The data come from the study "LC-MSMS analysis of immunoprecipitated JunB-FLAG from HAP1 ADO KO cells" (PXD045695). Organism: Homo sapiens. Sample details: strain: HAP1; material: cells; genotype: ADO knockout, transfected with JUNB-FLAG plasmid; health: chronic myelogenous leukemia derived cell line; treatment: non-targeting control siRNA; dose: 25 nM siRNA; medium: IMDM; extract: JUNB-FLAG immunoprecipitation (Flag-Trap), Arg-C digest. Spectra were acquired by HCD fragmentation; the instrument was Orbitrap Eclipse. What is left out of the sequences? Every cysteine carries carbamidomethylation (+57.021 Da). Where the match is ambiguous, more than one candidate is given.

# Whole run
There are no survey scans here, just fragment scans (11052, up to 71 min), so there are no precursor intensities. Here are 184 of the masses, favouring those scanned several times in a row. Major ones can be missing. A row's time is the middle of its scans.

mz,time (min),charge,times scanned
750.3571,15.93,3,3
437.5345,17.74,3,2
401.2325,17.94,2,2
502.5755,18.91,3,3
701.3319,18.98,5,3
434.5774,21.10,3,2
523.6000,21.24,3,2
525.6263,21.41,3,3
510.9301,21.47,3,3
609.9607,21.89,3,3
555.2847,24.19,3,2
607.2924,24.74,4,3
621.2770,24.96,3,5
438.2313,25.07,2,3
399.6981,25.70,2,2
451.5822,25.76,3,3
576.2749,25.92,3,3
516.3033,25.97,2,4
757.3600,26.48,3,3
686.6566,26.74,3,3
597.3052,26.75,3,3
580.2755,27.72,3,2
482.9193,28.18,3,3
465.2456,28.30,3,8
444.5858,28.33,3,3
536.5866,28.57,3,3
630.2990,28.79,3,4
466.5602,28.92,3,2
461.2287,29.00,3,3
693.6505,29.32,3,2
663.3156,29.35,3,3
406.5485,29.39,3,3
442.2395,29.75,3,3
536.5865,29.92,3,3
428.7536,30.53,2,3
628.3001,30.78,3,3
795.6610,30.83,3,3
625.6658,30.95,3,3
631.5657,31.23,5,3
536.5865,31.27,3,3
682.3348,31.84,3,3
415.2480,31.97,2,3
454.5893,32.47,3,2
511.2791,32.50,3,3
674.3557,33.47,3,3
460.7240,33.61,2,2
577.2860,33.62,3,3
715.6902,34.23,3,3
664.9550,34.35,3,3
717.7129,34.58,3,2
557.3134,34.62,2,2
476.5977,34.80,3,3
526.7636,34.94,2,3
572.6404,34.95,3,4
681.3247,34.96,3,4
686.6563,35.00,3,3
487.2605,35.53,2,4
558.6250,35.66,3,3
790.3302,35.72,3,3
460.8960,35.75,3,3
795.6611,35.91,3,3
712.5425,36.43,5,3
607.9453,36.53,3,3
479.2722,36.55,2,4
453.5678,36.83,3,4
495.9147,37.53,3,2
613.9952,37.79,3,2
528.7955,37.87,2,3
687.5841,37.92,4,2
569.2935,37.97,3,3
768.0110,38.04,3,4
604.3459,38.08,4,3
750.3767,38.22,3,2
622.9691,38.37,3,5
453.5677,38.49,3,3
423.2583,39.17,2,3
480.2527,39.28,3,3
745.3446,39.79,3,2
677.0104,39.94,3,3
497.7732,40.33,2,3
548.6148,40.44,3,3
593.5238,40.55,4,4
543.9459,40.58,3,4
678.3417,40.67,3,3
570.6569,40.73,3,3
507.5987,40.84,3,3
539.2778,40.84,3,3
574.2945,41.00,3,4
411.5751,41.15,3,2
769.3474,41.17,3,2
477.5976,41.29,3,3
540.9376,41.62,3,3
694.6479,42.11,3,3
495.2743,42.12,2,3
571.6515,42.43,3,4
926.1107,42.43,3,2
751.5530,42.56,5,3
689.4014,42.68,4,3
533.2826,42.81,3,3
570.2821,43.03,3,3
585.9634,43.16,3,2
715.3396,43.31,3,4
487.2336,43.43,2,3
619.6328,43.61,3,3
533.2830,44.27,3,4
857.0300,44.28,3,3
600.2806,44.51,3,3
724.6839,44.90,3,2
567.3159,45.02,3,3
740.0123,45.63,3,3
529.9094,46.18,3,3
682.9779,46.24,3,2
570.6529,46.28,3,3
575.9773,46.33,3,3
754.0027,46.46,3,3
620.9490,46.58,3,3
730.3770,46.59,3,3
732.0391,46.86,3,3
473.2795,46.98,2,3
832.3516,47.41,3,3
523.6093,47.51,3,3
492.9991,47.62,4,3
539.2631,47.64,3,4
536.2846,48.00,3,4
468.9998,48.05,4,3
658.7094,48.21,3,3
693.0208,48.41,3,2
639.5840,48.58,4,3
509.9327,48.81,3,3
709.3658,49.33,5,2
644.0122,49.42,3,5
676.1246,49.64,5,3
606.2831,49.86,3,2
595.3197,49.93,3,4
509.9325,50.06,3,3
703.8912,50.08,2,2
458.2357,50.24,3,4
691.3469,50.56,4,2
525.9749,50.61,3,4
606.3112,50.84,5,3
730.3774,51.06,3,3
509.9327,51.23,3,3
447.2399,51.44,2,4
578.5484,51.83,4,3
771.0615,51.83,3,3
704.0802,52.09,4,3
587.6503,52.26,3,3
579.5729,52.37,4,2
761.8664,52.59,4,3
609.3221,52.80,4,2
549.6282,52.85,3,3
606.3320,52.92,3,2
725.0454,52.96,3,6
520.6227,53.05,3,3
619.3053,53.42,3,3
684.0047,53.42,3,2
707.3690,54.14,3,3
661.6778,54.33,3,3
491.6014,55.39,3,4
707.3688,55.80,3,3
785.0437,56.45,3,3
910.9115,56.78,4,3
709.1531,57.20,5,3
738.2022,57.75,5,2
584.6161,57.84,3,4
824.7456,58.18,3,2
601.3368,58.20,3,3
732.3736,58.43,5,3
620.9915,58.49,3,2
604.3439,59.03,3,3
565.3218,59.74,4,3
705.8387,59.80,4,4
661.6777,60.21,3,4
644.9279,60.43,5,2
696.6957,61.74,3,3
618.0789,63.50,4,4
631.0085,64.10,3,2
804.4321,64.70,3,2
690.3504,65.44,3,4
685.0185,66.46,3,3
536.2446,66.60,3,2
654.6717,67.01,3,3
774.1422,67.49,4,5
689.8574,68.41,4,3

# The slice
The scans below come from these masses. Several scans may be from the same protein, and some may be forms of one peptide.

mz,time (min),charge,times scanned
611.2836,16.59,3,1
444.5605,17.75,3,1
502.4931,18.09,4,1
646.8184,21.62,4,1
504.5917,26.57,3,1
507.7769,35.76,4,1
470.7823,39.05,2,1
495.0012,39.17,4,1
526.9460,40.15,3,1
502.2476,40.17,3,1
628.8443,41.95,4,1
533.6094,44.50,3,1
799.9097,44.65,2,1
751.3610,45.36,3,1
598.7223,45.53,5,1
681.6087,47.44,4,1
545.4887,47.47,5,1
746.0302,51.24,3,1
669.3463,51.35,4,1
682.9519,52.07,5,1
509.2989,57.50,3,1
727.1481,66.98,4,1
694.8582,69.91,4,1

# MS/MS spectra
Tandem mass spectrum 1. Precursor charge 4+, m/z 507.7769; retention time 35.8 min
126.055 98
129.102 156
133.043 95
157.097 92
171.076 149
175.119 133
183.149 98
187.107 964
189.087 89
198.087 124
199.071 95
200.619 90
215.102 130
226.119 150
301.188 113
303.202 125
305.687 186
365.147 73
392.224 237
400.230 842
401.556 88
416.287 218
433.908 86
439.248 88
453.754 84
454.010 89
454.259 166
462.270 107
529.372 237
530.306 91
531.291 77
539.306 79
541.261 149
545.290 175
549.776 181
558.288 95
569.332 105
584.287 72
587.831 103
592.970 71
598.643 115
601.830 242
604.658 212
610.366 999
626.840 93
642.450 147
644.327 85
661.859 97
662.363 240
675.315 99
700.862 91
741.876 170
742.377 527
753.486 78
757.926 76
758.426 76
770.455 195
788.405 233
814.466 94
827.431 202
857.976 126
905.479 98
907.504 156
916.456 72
Annotation:
y1 +R 175.119
y3 +PQ 400.230
y3²⁺ 200.619
y5 +PL 610.366
y5²⁺ 305.687
y13²⁺ 757.926
y14²⁺ +L 814.466
y15²⁺ +S 857.976
b2-H2O 199.071
b13-H2O²⁺ 700.862
a2 189.087
int GKYI 462.270
y13²⁺ isotope 758.426
Leading candidate: ESPSLASREGKYIPLPQR (highly likely)

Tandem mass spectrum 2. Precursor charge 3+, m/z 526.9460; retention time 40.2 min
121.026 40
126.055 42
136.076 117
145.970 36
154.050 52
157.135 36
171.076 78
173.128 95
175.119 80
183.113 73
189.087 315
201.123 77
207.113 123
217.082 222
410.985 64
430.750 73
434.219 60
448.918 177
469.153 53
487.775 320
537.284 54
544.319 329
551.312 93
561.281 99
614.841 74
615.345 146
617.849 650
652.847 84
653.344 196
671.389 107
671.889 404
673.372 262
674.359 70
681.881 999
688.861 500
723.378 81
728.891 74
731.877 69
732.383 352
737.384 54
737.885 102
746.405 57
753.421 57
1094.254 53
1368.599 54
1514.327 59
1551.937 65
Annotation:
y1 +R 175.119
y7²⁺ 430.750
y8²⁺ +N 487.775
y9²⁺ +I 544.319
y10²⁺ +F 617.849
y11²⁺ +Q 681.881
y12²⁺ +E 746.405
b2 +SE 217.082
y11-NH3²⁺ 673.372
y12-H2O²⁺ 737.384
y12-NH3²⁺ 737.885
a2 189.087
Leading candidate: SEQFINLREVSTR (almost certain)

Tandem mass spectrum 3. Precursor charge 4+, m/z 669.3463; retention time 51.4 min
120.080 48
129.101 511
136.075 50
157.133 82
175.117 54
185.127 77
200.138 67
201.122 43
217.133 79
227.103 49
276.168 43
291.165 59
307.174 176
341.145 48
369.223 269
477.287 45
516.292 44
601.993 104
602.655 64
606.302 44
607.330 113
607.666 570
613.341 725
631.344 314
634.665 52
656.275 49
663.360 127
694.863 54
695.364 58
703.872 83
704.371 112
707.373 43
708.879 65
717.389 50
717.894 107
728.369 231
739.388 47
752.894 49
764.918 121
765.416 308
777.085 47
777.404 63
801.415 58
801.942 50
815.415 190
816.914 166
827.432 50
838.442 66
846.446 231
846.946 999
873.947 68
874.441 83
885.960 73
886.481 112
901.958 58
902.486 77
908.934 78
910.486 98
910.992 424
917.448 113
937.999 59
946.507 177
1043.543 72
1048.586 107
Annotation:
y1 +R 175.117
y3 +PP 369.223
y4 +F 516.292
y5 +P 613.341
y5²⁺ 307.174
y6 +D 728.369
b2 +KF 276.168
b9 1048.586
b13²⁺ 703.872
b15²⁺ +PE 816.914
b16²⁺ +N 873.947
b17²⁺ +S 917.448
y8-H2O 910.486
b13-H2O²⁺ 694.863
b13-NH3²⁺ 695.364
b17-NH3²⁺ 908.934
int PEN 341.145
immonium F 120.080
b13²⁺ isotope 704.371
b16²⁺ isotope 874.441
Leading candidate: KFGAQFKLQPSSSPENSLDPFPPR (highly likely)

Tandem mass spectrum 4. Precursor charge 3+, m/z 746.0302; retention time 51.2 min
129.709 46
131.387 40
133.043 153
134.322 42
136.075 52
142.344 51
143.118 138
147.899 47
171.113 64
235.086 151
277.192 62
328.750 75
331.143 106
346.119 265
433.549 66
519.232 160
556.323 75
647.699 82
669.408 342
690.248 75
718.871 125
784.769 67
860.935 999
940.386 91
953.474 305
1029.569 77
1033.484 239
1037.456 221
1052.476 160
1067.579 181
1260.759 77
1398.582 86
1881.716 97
Annotation:
y5 556.323
y6 +L 669.408
y9 +PWD 1067.579
y15²⁺ 860.935
y17²⁺ +GQ 953.474
y18²⁺ +C 1033.484
b2 +AV 171.113
b3 +C 331.143
b10-NH3 1037.456
b10-NH3²⁺ 519.232
a2 143.118
int CGQ 346.119
immonium C(cam) 133.043
Leading candidate: AVCGQPGMPRDPWDLPVGQR (highly likely)

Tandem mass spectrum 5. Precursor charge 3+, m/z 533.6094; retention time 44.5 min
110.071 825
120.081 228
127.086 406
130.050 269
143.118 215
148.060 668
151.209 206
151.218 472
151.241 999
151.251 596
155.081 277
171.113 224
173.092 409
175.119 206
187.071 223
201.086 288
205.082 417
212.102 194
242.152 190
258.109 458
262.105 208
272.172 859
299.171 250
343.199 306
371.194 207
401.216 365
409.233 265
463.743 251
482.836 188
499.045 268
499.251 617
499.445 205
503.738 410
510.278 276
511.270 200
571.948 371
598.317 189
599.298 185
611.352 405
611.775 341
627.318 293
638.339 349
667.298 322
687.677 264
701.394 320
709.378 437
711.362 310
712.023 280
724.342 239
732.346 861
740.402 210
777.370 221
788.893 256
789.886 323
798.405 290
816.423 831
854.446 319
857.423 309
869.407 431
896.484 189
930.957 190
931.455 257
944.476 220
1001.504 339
Annotation:
y1 +E 148.060
y2 +G 205.082
y3 +G 262.105
y7 701.394
y8 +D 816.423
y9 +Q 944.476
y10 +G 1001.504
b2 +AE 201.086
b3 +G 258.109
b4 +L 371.194
b5 +Q 499.251
b6 +V 598.317
y1-H2O 130.050
y2-H2O 187.071
y8-H2O 798.405
y9-H2O²⁺ 463.743
a2 173.092
a4 343.199
int GLQ 299.171
Leading candidate: AEGLQVGQDARVLGGE (almost certain)

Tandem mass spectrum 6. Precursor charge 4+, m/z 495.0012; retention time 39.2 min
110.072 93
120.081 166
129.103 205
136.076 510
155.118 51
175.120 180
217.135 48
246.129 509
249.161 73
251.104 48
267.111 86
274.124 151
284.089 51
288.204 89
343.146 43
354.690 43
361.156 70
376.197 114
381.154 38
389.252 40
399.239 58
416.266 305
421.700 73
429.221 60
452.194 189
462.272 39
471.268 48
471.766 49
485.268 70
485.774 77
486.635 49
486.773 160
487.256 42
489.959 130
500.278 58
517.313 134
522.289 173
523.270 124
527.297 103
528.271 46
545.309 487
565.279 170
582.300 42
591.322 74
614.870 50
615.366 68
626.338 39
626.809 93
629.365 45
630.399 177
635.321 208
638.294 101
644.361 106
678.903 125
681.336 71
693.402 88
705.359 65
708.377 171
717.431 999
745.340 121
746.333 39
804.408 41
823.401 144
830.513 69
Annotation:
y1 +R 175.120
y2 +L 288.204
y3 +Q 416.266
y4 +E 545.309
y5 +Y 708.377
y5²⁺ 354.690
y6 +D 823.401
b2 +HE 267.111
b3 +N 381.154
b4 +A 452.194
b5 +I 565.279
b8²⁺ +KYL 485.268
b11²⁺ +GQD 635.321
y3-NH3 399.239
y4-H2O 527.297
b11-NH3²⁺ 626.809
immonium H 110.072
immonium Y 136.076
b8²⁺ isotope 485.774
Leading candidate: HENAIKYLGQDYEQLR (almost certain)

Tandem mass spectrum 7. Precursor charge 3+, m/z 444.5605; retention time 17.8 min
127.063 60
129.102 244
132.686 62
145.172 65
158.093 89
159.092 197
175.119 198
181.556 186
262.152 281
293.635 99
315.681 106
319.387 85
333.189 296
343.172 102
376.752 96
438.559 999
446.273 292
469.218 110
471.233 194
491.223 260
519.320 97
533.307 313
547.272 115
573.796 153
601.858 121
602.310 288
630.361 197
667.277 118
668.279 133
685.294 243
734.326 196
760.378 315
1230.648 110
Annotation:
y1 +R 175.119
y2 +S 262.152
y3 +A 333.189
y4 +L 446.273
y5 +S 533.307
y6 +P 630.361
y6²⁺ 315.681
y11²⁺ 573.796
y12²⁺ +G 602.310
b5-NH3 469.218
b7-NH3 685.294
a2 158.093
precursor-H2O³⁺ 438.559
int GRE 343.172
Leading candidate: QGSGRESPSLASR (almost certain)

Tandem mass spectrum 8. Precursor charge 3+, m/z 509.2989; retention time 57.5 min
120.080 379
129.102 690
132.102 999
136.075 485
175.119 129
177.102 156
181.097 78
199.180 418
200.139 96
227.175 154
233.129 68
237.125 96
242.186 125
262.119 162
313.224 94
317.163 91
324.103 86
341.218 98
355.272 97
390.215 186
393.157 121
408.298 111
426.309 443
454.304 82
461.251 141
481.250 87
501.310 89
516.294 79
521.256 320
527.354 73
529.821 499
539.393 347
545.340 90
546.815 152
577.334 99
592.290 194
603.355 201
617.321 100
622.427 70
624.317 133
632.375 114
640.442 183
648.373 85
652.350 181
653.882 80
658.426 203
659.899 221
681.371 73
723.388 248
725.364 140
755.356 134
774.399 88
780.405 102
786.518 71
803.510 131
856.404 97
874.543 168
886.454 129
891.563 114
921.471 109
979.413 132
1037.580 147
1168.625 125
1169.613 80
Annotation:
y1 +L 132.102
y6 652.350
y7 +A 723.388
y8 +Y 886.454
b2 +LL 227.175
b3 +K 355.272
b4 +A 426.309
b5 +I 539.393
b6 +T 640.442
b7 +Y 803.510
b8 +A 874.543
b12²⁺ 632.375
b4-H2O 408.298
b6-H2O 622.427
a2 199.180
int KA 200.139
int LK 242.186
int GFG 262.119
int LKA 313.224
int KGFG 390.215
int GFGM 393.157
immonium F 120.080
immonium Y 136.075
Leading candidate: LLKAITYAKGFGML (almost certain)

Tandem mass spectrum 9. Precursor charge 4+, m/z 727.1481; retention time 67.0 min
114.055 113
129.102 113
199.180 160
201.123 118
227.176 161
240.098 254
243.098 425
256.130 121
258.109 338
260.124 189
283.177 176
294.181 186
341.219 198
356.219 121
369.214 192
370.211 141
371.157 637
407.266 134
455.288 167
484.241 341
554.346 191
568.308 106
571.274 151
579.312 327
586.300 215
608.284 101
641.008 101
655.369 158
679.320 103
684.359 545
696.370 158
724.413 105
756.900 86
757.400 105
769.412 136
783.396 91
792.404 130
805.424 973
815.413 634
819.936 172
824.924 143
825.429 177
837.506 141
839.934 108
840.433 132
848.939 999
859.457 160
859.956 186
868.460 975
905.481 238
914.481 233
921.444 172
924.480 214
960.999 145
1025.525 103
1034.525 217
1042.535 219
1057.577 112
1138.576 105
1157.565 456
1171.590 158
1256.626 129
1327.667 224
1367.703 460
Annotation:
y5 608.284
y6 +A 679.320
y7 +L 792.404
y8 +E 921.444
y9 +L 1034.525
y10 +H 1171.590
y10²⁺ 586.300
y12 +PV 1367.703
y12²⁺ 684.359
y14²⁺ +GI 769.412
y15²⁺ +T 819.936
y16²⁺ +P 868.460
y16³⁺ 579.312
b2 +LL 227.176
b3 +E 356.219
b4 +V 455.288
b10 1057.577
y16-H2O²⁺ 859.457
y16-NH3²⁺ 859.956
b8-H2O 837.506
a2 199.180
int PTG 256.130
int IPTG 369.214
Leading candidate: LLEVVTSISDIPTGIPVHLELASMTNR (almost certain)

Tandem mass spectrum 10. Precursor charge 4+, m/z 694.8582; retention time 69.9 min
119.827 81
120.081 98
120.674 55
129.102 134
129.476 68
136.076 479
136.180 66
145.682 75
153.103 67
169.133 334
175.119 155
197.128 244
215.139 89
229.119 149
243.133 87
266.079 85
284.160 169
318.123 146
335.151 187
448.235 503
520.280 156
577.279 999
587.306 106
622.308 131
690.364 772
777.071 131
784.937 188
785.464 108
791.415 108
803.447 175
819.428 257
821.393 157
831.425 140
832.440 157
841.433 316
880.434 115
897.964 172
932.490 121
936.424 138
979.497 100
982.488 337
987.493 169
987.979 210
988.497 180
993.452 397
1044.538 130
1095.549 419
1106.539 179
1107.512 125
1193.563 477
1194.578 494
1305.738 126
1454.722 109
Annotation:
y1 +R 175.119
y2 +C 335.151
y3 +L 448.235
y4 +E 577.279
y5 +L 690.364
y6 +I 803.447
y7 +E 932.490
y8 +Y 1095.549
y14²⁺ 897.964
y15²⁺ +Y 979.497
b2 +ID 229.119
b7 819.428
b8 +Y 982.488
b12 1454.722
b14²⁺ +KV 841.433
b16²⁺ +YE 987.493
b19³⁺ +ILE 777.071
y2-NH3 318.123
b14-H2O²⁺ 832.440
int LT-H2O 197.128
int LT 215.139
int EI 243.133
int EKVY 520.280
immonium F 120.081
immonium Y 136.076
Leading candidate: IDFKDVTYLTEEKVYEILELCR (almost certain)

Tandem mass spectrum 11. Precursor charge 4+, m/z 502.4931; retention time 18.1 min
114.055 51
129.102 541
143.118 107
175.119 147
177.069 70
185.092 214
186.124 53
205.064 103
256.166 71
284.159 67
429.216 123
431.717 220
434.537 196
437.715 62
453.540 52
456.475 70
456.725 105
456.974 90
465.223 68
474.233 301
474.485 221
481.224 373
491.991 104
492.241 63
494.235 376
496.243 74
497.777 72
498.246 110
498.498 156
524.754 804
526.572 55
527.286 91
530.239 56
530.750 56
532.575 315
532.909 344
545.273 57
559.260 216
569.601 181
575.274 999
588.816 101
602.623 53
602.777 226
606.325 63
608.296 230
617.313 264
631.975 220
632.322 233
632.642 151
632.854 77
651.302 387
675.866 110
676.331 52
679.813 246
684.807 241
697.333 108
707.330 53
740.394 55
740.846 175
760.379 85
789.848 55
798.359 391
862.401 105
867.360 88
Annotation:
y1 +R 175.119
y8²⁺ 431.717
y9²⁺ +E 496.243
y10²⁺ +G 524.754
y12²⁺ +GK 617.313
y13²⁺ +C 697.333
y13³⁺ 465.223
y14²⁺ +S 740.846
y14³⁺ 494.235
y15²⁺ +D 798.359
y15³⁺ 532.575
y16²⁺ +K 862.401
y16³⁺ 575.274
y17³⁺ +V 608.296
y17⁴⁺ 456.475
y18³⁺ +A 631.975
y18⁴⁺ 474.233
b1 +(ac)-A 114.055
b2 +A 185.092
b3 +V 284.159
b5 +KD 527.286
y15-NH3²⁺ 789.848
a3 256.166
int GK 186.124
y17⁴⁺ isotope 456.725
y17⁴⁺ 2nd isotope 456.974
y18⁴⁺ isotope 474.485
y15³⁺ isotope 532.909
Leading candidate: (ac)-AAVKDSCGKGEMATGNGRR (almost certain)

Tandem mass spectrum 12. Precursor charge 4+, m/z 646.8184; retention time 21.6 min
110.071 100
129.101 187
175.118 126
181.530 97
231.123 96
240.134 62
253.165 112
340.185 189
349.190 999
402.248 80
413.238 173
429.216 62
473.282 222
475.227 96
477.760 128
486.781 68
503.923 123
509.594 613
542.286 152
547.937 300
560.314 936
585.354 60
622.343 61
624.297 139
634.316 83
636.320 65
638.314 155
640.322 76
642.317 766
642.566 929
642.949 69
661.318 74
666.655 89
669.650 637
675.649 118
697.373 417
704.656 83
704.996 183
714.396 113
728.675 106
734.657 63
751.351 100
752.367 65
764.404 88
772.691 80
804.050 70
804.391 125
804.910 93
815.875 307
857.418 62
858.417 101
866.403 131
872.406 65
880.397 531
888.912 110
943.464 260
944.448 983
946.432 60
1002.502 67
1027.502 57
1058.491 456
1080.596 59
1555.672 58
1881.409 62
Annotation:
y1 +R 175.118
y3 +VQ 402.248
y4 +A 473.282
y5 +S 560.314
y6 +H 697.373
y6²⁺ 349.190
y7²⁺ +K 413.238
y8²⁺ +E 477.760
y9²⁺ +E 542.286
y13³⁺ 509.594
y14³⁺ +D 547.937
y16³⁺ +ND 624.297
y19³⁺ +AME 734.657
b5 585.354
b6 +E 714.396
b8 +ND 943.464
b9 +D 1058.491
b11²⁺ +GR 636.320
b13²⁺ +TE 751.351
b14²⁺ +E 815.875
b15²⁺ +E 880.397
b16²⁺ +K 944.448
b17³⁺ +H 675.649
b18³⁺ +S 704.656
b21³⁺ +AVQ 804.050
y6-H2O²⁺ 340.185
b2-NH3 253.165
precursor-H2O⁴⁺ 642.317
precursor-NH3⁴⁺ 642.566
immonium H 110.071
b18³⁺ isotope 704.996
b21³⁺ isotope 804.391
Leading candidate: LRIAMENDDGRTEEEKHSAVQR (almost certain)

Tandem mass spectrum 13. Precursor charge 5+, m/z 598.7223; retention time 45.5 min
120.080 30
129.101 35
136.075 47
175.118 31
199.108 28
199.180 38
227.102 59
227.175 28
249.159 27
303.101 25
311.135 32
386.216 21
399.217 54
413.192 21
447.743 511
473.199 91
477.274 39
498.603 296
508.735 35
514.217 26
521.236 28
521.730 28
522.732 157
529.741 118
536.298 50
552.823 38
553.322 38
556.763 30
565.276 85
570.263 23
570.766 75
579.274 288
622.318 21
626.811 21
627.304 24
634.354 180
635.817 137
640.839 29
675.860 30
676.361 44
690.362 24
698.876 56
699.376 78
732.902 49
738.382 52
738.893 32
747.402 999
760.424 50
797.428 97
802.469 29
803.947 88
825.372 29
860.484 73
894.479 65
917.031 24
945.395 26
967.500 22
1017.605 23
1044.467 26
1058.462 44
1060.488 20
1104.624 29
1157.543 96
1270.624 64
Annotation:
y1 +R 175.118
y6 802.469
y8 +SK 1017.605
y9 +S 1104.624
y9²⁺ 552.823
y10²⁺ +Y 634.354
y11²⁺ +E 698.876
y12²⁺ +P 747.402
y12³⁺ 498.603
y13²⁺ +L 803.947
y13³⁺ 536.298
y14²⁺ +L 860.484
y15²⁺ +L 917.031
b9 1058.462
b9²⁺ 529.741
b10 +V 1157.543
b10²⁺ 579.274
b11 +L 1270.624
b11²⁺ 635.817
b14²⁺ +LLP 797.428
y11-NH3²⁺ 690.362
y12-NH3²⁺ 738.893
b10-H2O²⁺ 570.263
b10-NH3²⁺ 570.766
b11-H2O²⁺ 626.811
b11-NH3²⁺ 627.304
int PT 199.108
int LL-CO 199.180
int PE 227.102
int LL 227.175
immonium F 120.080
immonium Y 136.075
y9²⁺ isotope 553.322
y11²⁺ isotope 699.376
Leading candidate: LPTSHTCFNVLLLPEYSSKEKLKER (almost certain)

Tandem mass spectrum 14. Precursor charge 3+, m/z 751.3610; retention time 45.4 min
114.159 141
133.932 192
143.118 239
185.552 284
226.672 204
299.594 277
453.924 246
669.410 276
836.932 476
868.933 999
Annotation:
y6 669.410
y15²⁺ 868.933
y15-CH4SO²⁺ 836.932
a2 143.118
Leading candidate: AVCGQPGM(ox)PRDPWDLPVGQR (about even)

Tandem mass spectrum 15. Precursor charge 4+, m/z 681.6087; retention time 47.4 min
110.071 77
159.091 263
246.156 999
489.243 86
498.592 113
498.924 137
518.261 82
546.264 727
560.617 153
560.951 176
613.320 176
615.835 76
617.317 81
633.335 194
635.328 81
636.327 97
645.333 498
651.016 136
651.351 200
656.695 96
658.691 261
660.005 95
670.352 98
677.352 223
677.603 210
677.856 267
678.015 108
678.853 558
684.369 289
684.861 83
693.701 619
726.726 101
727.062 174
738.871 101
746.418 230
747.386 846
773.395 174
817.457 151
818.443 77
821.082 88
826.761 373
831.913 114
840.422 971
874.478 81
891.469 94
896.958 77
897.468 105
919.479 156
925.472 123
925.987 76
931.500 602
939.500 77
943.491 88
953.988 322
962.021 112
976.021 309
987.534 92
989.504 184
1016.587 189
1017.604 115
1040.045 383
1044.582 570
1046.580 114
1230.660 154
Annotation:
y2 +AR 246.156
y4 +QD 489.243
y5 +G 546.264
y6 +V 645.333
y7 +Q 773.395
y9 +GL 943.491
y13²⁺ 678.853
y14²⁺ +H 747.386
y14³⁺ 498.592
y15²⁺ +W 840.422
y15³⁺ 560.617
y16²⁺ +I 896.958
y17²⁺ +G 925.472
y17³⁺ 617.317
y18²⁺ +G 953.988
y18³⁺ 636.327
y19²⁺ +A 989.504
y19³⁺ 660.005
b5 633.335
b6 +L 746.418
b7 +A 817.457
b8 +G 874.478
b9 +G 931.500
b10 +I 1044.582
b11 +W 1230.660
b11²⁺ 615.835
b12²⁺ +H 684.369
b17²⁺ 919.479
b17³⁺ 613.320
b18²⁺ +L 976.021
b18³⁺ 651.016
b19²⁺ +Q 1040.045
b19³⁺ 693.701
b20³⁺ +V 726.726
b23³⁺ +GQD 826.761
y14-NH3²⁺ 738.871
y15-NH3²⁺ 831.913
a10 1016.587
precursor-NH3⁴⁺ 677.352
immonium H 110.071
immonium W 159.091
y14³⁺ isotope 498.924
y15³⁺ isotope 560.951
b18³⁺ isotope 651.351
precursor-NH3⁴⁺ isotope 677.603
precursor-NH3⁴⁺ 2nd isotope 677.856
b20³⁺ isotope 727.062
Leading candidate: IREFSLAGGIWHGRAEGLQVGQDAR (almost certain)

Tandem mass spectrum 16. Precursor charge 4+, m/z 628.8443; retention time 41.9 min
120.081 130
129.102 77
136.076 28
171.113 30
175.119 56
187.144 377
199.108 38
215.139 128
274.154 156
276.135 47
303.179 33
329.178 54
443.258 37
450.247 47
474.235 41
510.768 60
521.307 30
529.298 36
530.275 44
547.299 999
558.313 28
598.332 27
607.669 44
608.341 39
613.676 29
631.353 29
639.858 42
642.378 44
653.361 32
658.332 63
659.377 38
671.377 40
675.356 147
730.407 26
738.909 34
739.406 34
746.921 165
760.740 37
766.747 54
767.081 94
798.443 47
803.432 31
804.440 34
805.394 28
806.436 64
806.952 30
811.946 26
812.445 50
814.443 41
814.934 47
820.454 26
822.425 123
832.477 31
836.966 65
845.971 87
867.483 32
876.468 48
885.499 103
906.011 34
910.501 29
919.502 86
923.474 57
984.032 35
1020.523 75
Annotation:
y1 +R 175.119
y2 +Q 303.179
y3 +F 450.247
y4 +P 547.299
y4²⁺ 274.154
y5 +Q 675.356
y6 +F 822.425
y7 +T 923.474
y8 +P 1020.523
y8²⁺ 510.768
y20³⁺ 766.747
y21³⁺ +L 804.440
b2 +TL 215.139
b5 +EGK 529.298
b6 +L 642.378
b8 +KD 885.499
b8²⁺ 443.258
b14²⁺ 746.921
b16²⁺ +PT 845.971
b17²⁺ +F 919.502
y4-NH3 530.275
y5-NH3 658.332
y6-NH3 805.394
y17-NH3²⁺ 984.032
b12-H2O²⁺ 639.858
b16-H2O²⁺ 836.966
b17-H2O²⁺ 910.501
a2 187.144
int PT-CO 171.113
int PT 199.108
int FQ 276.135
int PTFQ 474.235
int PEKGPV 608.341
immonium F 120.081
y20³⁺ isotope 767.081
Leading candidate: TLEGKLKDPEKGPVPTFQPFQR (almost certain)

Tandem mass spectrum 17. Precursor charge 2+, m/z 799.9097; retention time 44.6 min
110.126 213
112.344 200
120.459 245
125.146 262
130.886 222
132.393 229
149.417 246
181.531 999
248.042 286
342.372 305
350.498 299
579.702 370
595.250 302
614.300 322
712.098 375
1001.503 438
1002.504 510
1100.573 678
Annotation:
y10 1001.503
y11 +V 1100.573
y10 isotope 1002.504
Leading candidate: AEGLQVGQDARVLGGE (about even)

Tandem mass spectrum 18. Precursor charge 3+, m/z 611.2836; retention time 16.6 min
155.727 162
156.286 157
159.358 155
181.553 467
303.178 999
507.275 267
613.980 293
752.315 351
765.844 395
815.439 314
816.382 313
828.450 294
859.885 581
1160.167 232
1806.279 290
Annotation:
y2 +QR 303.178
y12²⁺ 752.315
y14²⁺ +SK 859.885
b7 815.439
Leading candidate: LSKSRENPEEDEDQR (highly likely)

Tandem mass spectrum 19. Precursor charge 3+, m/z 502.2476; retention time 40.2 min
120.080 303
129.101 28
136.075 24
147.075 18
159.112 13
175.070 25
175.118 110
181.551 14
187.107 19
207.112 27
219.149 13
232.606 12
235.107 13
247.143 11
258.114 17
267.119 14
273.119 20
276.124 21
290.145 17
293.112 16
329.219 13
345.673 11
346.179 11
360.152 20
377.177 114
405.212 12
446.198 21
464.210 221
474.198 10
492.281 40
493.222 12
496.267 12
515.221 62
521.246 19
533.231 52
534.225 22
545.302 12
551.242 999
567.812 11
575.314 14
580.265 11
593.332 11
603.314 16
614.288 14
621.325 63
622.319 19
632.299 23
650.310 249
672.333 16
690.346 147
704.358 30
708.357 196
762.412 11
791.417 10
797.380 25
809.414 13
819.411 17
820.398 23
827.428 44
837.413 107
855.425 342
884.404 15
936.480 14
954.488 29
Annotation:
y1 +R 175.118
y2 +D 290.145
y3 +S 377.177
y4 +S 464.210
y4²⁺ 232.606
y5 +S 551.242
y5²⁺ 276.124
y6 +V 650.310
y7 +F 797.380
y8 +S 884.404
b3 +KSL 329.219
b4 +Y 492.281
b5 +E 621.325
b6 +S 708.357
b7 +F 855.425
b8 +V 954.488
y2-NH3 273.119
y3-NH3 360.152
y4-H2O 446.198
y5-H2O 533.231
y5-H2O²⁺ 267.119
y6-H2O 632.299
b5-H2O 603.314
b6-H2O 690.346
b6-H2O²⁺ 345.673
b7-H2O 837.413
b8-H2O 936.480
a5 593.332
a7 827.428
int SS-CO 147.075
int VS-CO 159.112
int SS 175.070
int VS 187.107
int SF-CO 207.112
int FV-CO 219.149
int SF 235.107
int FV 247.143
int YE 293.112
immonium F 120.080
immonium Y 136.075
Leading candidate: KSLYESFVSSSDR (almost certain)

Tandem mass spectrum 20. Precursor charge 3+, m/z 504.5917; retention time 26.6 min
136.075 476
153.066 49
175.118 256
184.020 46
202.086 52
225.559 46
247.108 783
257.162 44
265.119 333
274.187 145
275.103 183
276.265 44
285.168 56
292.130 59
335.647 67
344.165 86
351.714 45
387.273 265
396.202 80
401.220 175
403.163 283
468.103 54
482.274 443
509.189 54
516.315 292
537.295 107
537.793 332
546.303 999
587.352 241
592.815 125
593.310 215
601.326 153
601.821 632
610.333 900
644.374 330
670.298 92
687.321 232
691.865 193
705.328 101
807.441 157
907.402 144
Annotation:
y1 +R 175.118
y2 +V 274.187
y3 +I 387.273
y4 +E 516.315
y5 +A 587.352
y6 +G 644.374
y7 +Y 807.441
y8²⁺ +R 482.274
y9²⁺ +Q 546.303
y10²⁺ +Q 610.333
y11²⁺ +Y 691.865
b5 705.328
y2-NH3 257.162
y9-H2O²⁺ 537.295
y9-NH3²⁺ 537.793
y10-H2O²⁺ 601.326
y10-NH3²⁺ 601.821
b2-H2O 275.103
b3-H2O 403.163
b5-H2O 687.321
b5-H2O²⁺ 344.165
b7-H2O 907.402
a2 265.119
int QR 285.168
int YQ 292.130
immonium Y 136.075
Leading candidate: EYQQRYGAEIVR (almost certain)

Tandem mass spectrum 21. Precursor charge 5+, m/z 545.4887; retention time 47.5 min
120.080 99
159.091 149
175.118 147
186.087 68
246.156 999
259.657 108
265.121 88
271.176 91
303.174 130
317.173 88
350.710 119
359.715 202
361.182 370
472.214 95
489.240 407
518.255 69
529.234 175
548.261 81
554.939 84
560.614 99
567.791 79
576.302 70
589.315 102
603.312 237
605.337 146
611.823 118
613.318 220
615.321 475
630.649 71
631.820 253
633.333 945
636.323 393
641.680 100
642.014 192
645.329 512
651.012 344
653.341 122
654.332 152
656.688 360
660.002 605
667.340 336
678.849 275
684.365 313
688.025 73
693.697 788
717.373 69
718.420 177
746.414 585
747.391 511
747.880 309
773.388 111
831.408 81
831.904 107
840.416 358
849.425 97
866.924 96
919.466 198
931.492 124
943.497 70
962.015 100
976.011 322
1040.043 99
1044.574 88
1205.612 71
Same neutral mass as scan 15, at another charge and at about the same time. Recurring here: scan 15's y6, y7, y9, y13²⁺, y15²⁺, y15³⁺, y18³⁺ and y19³⁺.
Annotation:
y1 +R 175.118
y2 +A 246.156
y3 +D 361.182
y4 +Q 489.240
y6 +VG 645.329
y7 +Q 773.388
y9 +GL 943.497
y13²⁺ 678.849
y15²⁺ +WH 840.416
y15³⁺ 560.614
y18³⁺ +GGI 636.323
y19³⁺ +A 660.002
b5 633.333
b5²⁺ 317.173
b6 +L 746.414
b9 +AGG 931.492
b10 +I 1044.574
b12²⁺ +WH 684.365
b17²⁺ 919.466
b17³⁺ 613.318
b18²⁺ +L 976.011
b18³⁺ 651.012
b19²⁺ +Q 1040.043
b19³⁺ 693.697
y4-NH3 472.214
y5-NH3 529.234
y5-NH3²⁺ 265.121
y15-H2O²⁺ 831.408
y15-NH3²⁺ 831.904
b5-H2O 615.321
a5 605.337
a6 718.420
int GQ 186.087
immonium F 120.080
immonium W 159.091
Leading candidate: IREFSLAGGIWHGRAEGLQVGQDAR (almost certain)

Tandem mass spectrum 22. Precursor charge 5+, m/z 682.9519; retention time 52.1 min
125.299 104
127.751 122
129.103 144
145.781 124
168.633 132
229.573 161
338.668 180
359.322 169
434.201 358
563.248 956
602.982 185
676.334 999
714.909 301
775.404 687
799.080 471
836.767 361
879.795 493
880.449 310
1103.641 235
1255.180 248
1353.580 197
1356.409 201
Annotation: no ion series assigned
Leading candidate: unassigned

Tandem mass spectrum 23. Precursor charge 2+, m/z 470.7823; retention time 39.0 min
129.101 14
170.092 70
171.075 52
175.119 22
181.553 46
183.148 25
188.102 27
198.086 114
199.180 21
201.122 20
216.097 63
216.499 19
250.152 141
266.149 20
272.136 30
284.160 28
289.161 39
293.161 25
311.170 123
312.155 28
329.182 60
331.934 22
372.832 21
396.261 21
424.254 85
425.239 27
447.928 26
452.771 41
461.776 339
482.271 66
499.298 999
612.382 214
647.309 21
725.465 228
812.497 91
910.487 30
Annotation:
y1 +R 175.119
y2 +N 289.161
y4 +PI 499.298
y4²⁺ 250.152
y5 +L 612.382
y6 +L 725.465
y7 +S 812.497
b2 +QS 216.097
b3 +L 329.182
y2-NH3 272.136
y4-NH3 482.271
b2-H2O 198.086
b3-H2O 311.170
b3-NH3 312.155
b4-H2O 424.254
b4-NH3 425.239
a2 188.102
precursor-H2O²⁺ 461.776
int SL 201.122
Leading candidate: QSLLPINR (almost certain)

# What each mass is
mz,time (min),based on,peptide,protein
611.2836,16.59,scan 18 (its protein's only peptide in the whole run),LSKSRENPEEDEDQR,SOAT1 (rests on one peptide)
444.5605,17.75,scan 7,QGSGRESPSLASR,ATXN2L
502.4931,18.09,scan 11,(ac)-AAVKDSCGKGEMATGNGRR,VBP1
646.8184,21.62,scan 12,LRIAMENDDGRTEEEKHSAVQR,ATXN2L
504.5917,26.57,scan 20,EYQQRYGAEIVR,CHST14
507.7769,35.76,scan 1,ESPSLASREGKYIPLPQR,ATXN2L
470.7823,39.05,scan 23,QSLLPINR,TJAP1
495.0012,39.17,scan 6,HENAIKYLGQDYEQLR,CAPN1
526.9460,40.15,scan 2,SEQFINLREVSTR,CAPN1
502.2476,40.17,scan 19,KSLYESFVSSSDR,NELFE
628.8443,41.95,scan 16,TLEGKLKDPEKGPVPTFQPFQR,NELFE
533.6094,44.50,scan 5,AEGLQVGQDARVLGGE,ATXN2L
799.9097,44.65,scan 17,AEGLQVGQDARVLGGE (uncertain),"ATXN2L, if the peptide is right"
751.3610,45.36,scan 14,AVCGQPGM(ox)PRDPWDLPVGQR (uncertain),"CHST14, if the peptide is right"
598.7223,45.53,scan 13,LPTSHTCFNVLLLPEYSSKEKLKER,UBE3A
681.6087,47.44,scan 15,IREFSLAGGIWHGRAEGLQVGQDAR,ATXN2L
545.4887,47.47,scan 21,IREFSLAGGIWHGRAEGLQVGQDAR,ATXN2L
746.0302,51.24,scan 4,AVCGQPGMPRDPWDLPVGQR,CHST14
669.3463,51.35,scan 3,KFGAQFKLQPSSSPENSLDPFPPR,ATXN2L
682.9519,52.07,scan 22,not assigned,-
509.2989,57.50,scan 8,LLKAITYAKGFGML,UBE3A
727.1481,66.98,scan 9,LLEVVTSISDIPTGIPVHLELASMTNR,ADPGK
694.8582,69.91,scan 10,IDFKDVTYLTEEKVYEILELCR,UBE3A

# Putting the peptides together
- Scans 1, 3, 5, 7, 12, 15 and 21: 6 peptides of Ataxin-2-like protein (ATXN2L, Q8WWM7). These scans cover residues 311-355, 547-570 and 1046-1075 of its 1075 residues. Scan 17 may belong here too.
- Scans 2 and 6: 2 peptides of Calpain-1 catalytic subunit (CAPN1, P07384). These scans cover residues 31-46 and 474-486 of its 714 residues.
- Scans 4 and 20: 2 peptides of Carbohydrate sulfotransferase 14 (CHST14, Q8NCH0). These scans cover residues 115-134 and 232-243 of its 376 residues. Scan 14 may belong here too.
- Scans 8, 10 and 13: 3 peptides of Ubiquitin-protein ligase E3A (UBE3A, Q05086). These scans cover residues 120-141 and 837-875 of its 875 residues.
- Scans 16 and 19: 2 peptides of Negative elongation factor E (NELFE, P18615). These scans cover residues 91-112 and 130-142 of its 380 residues.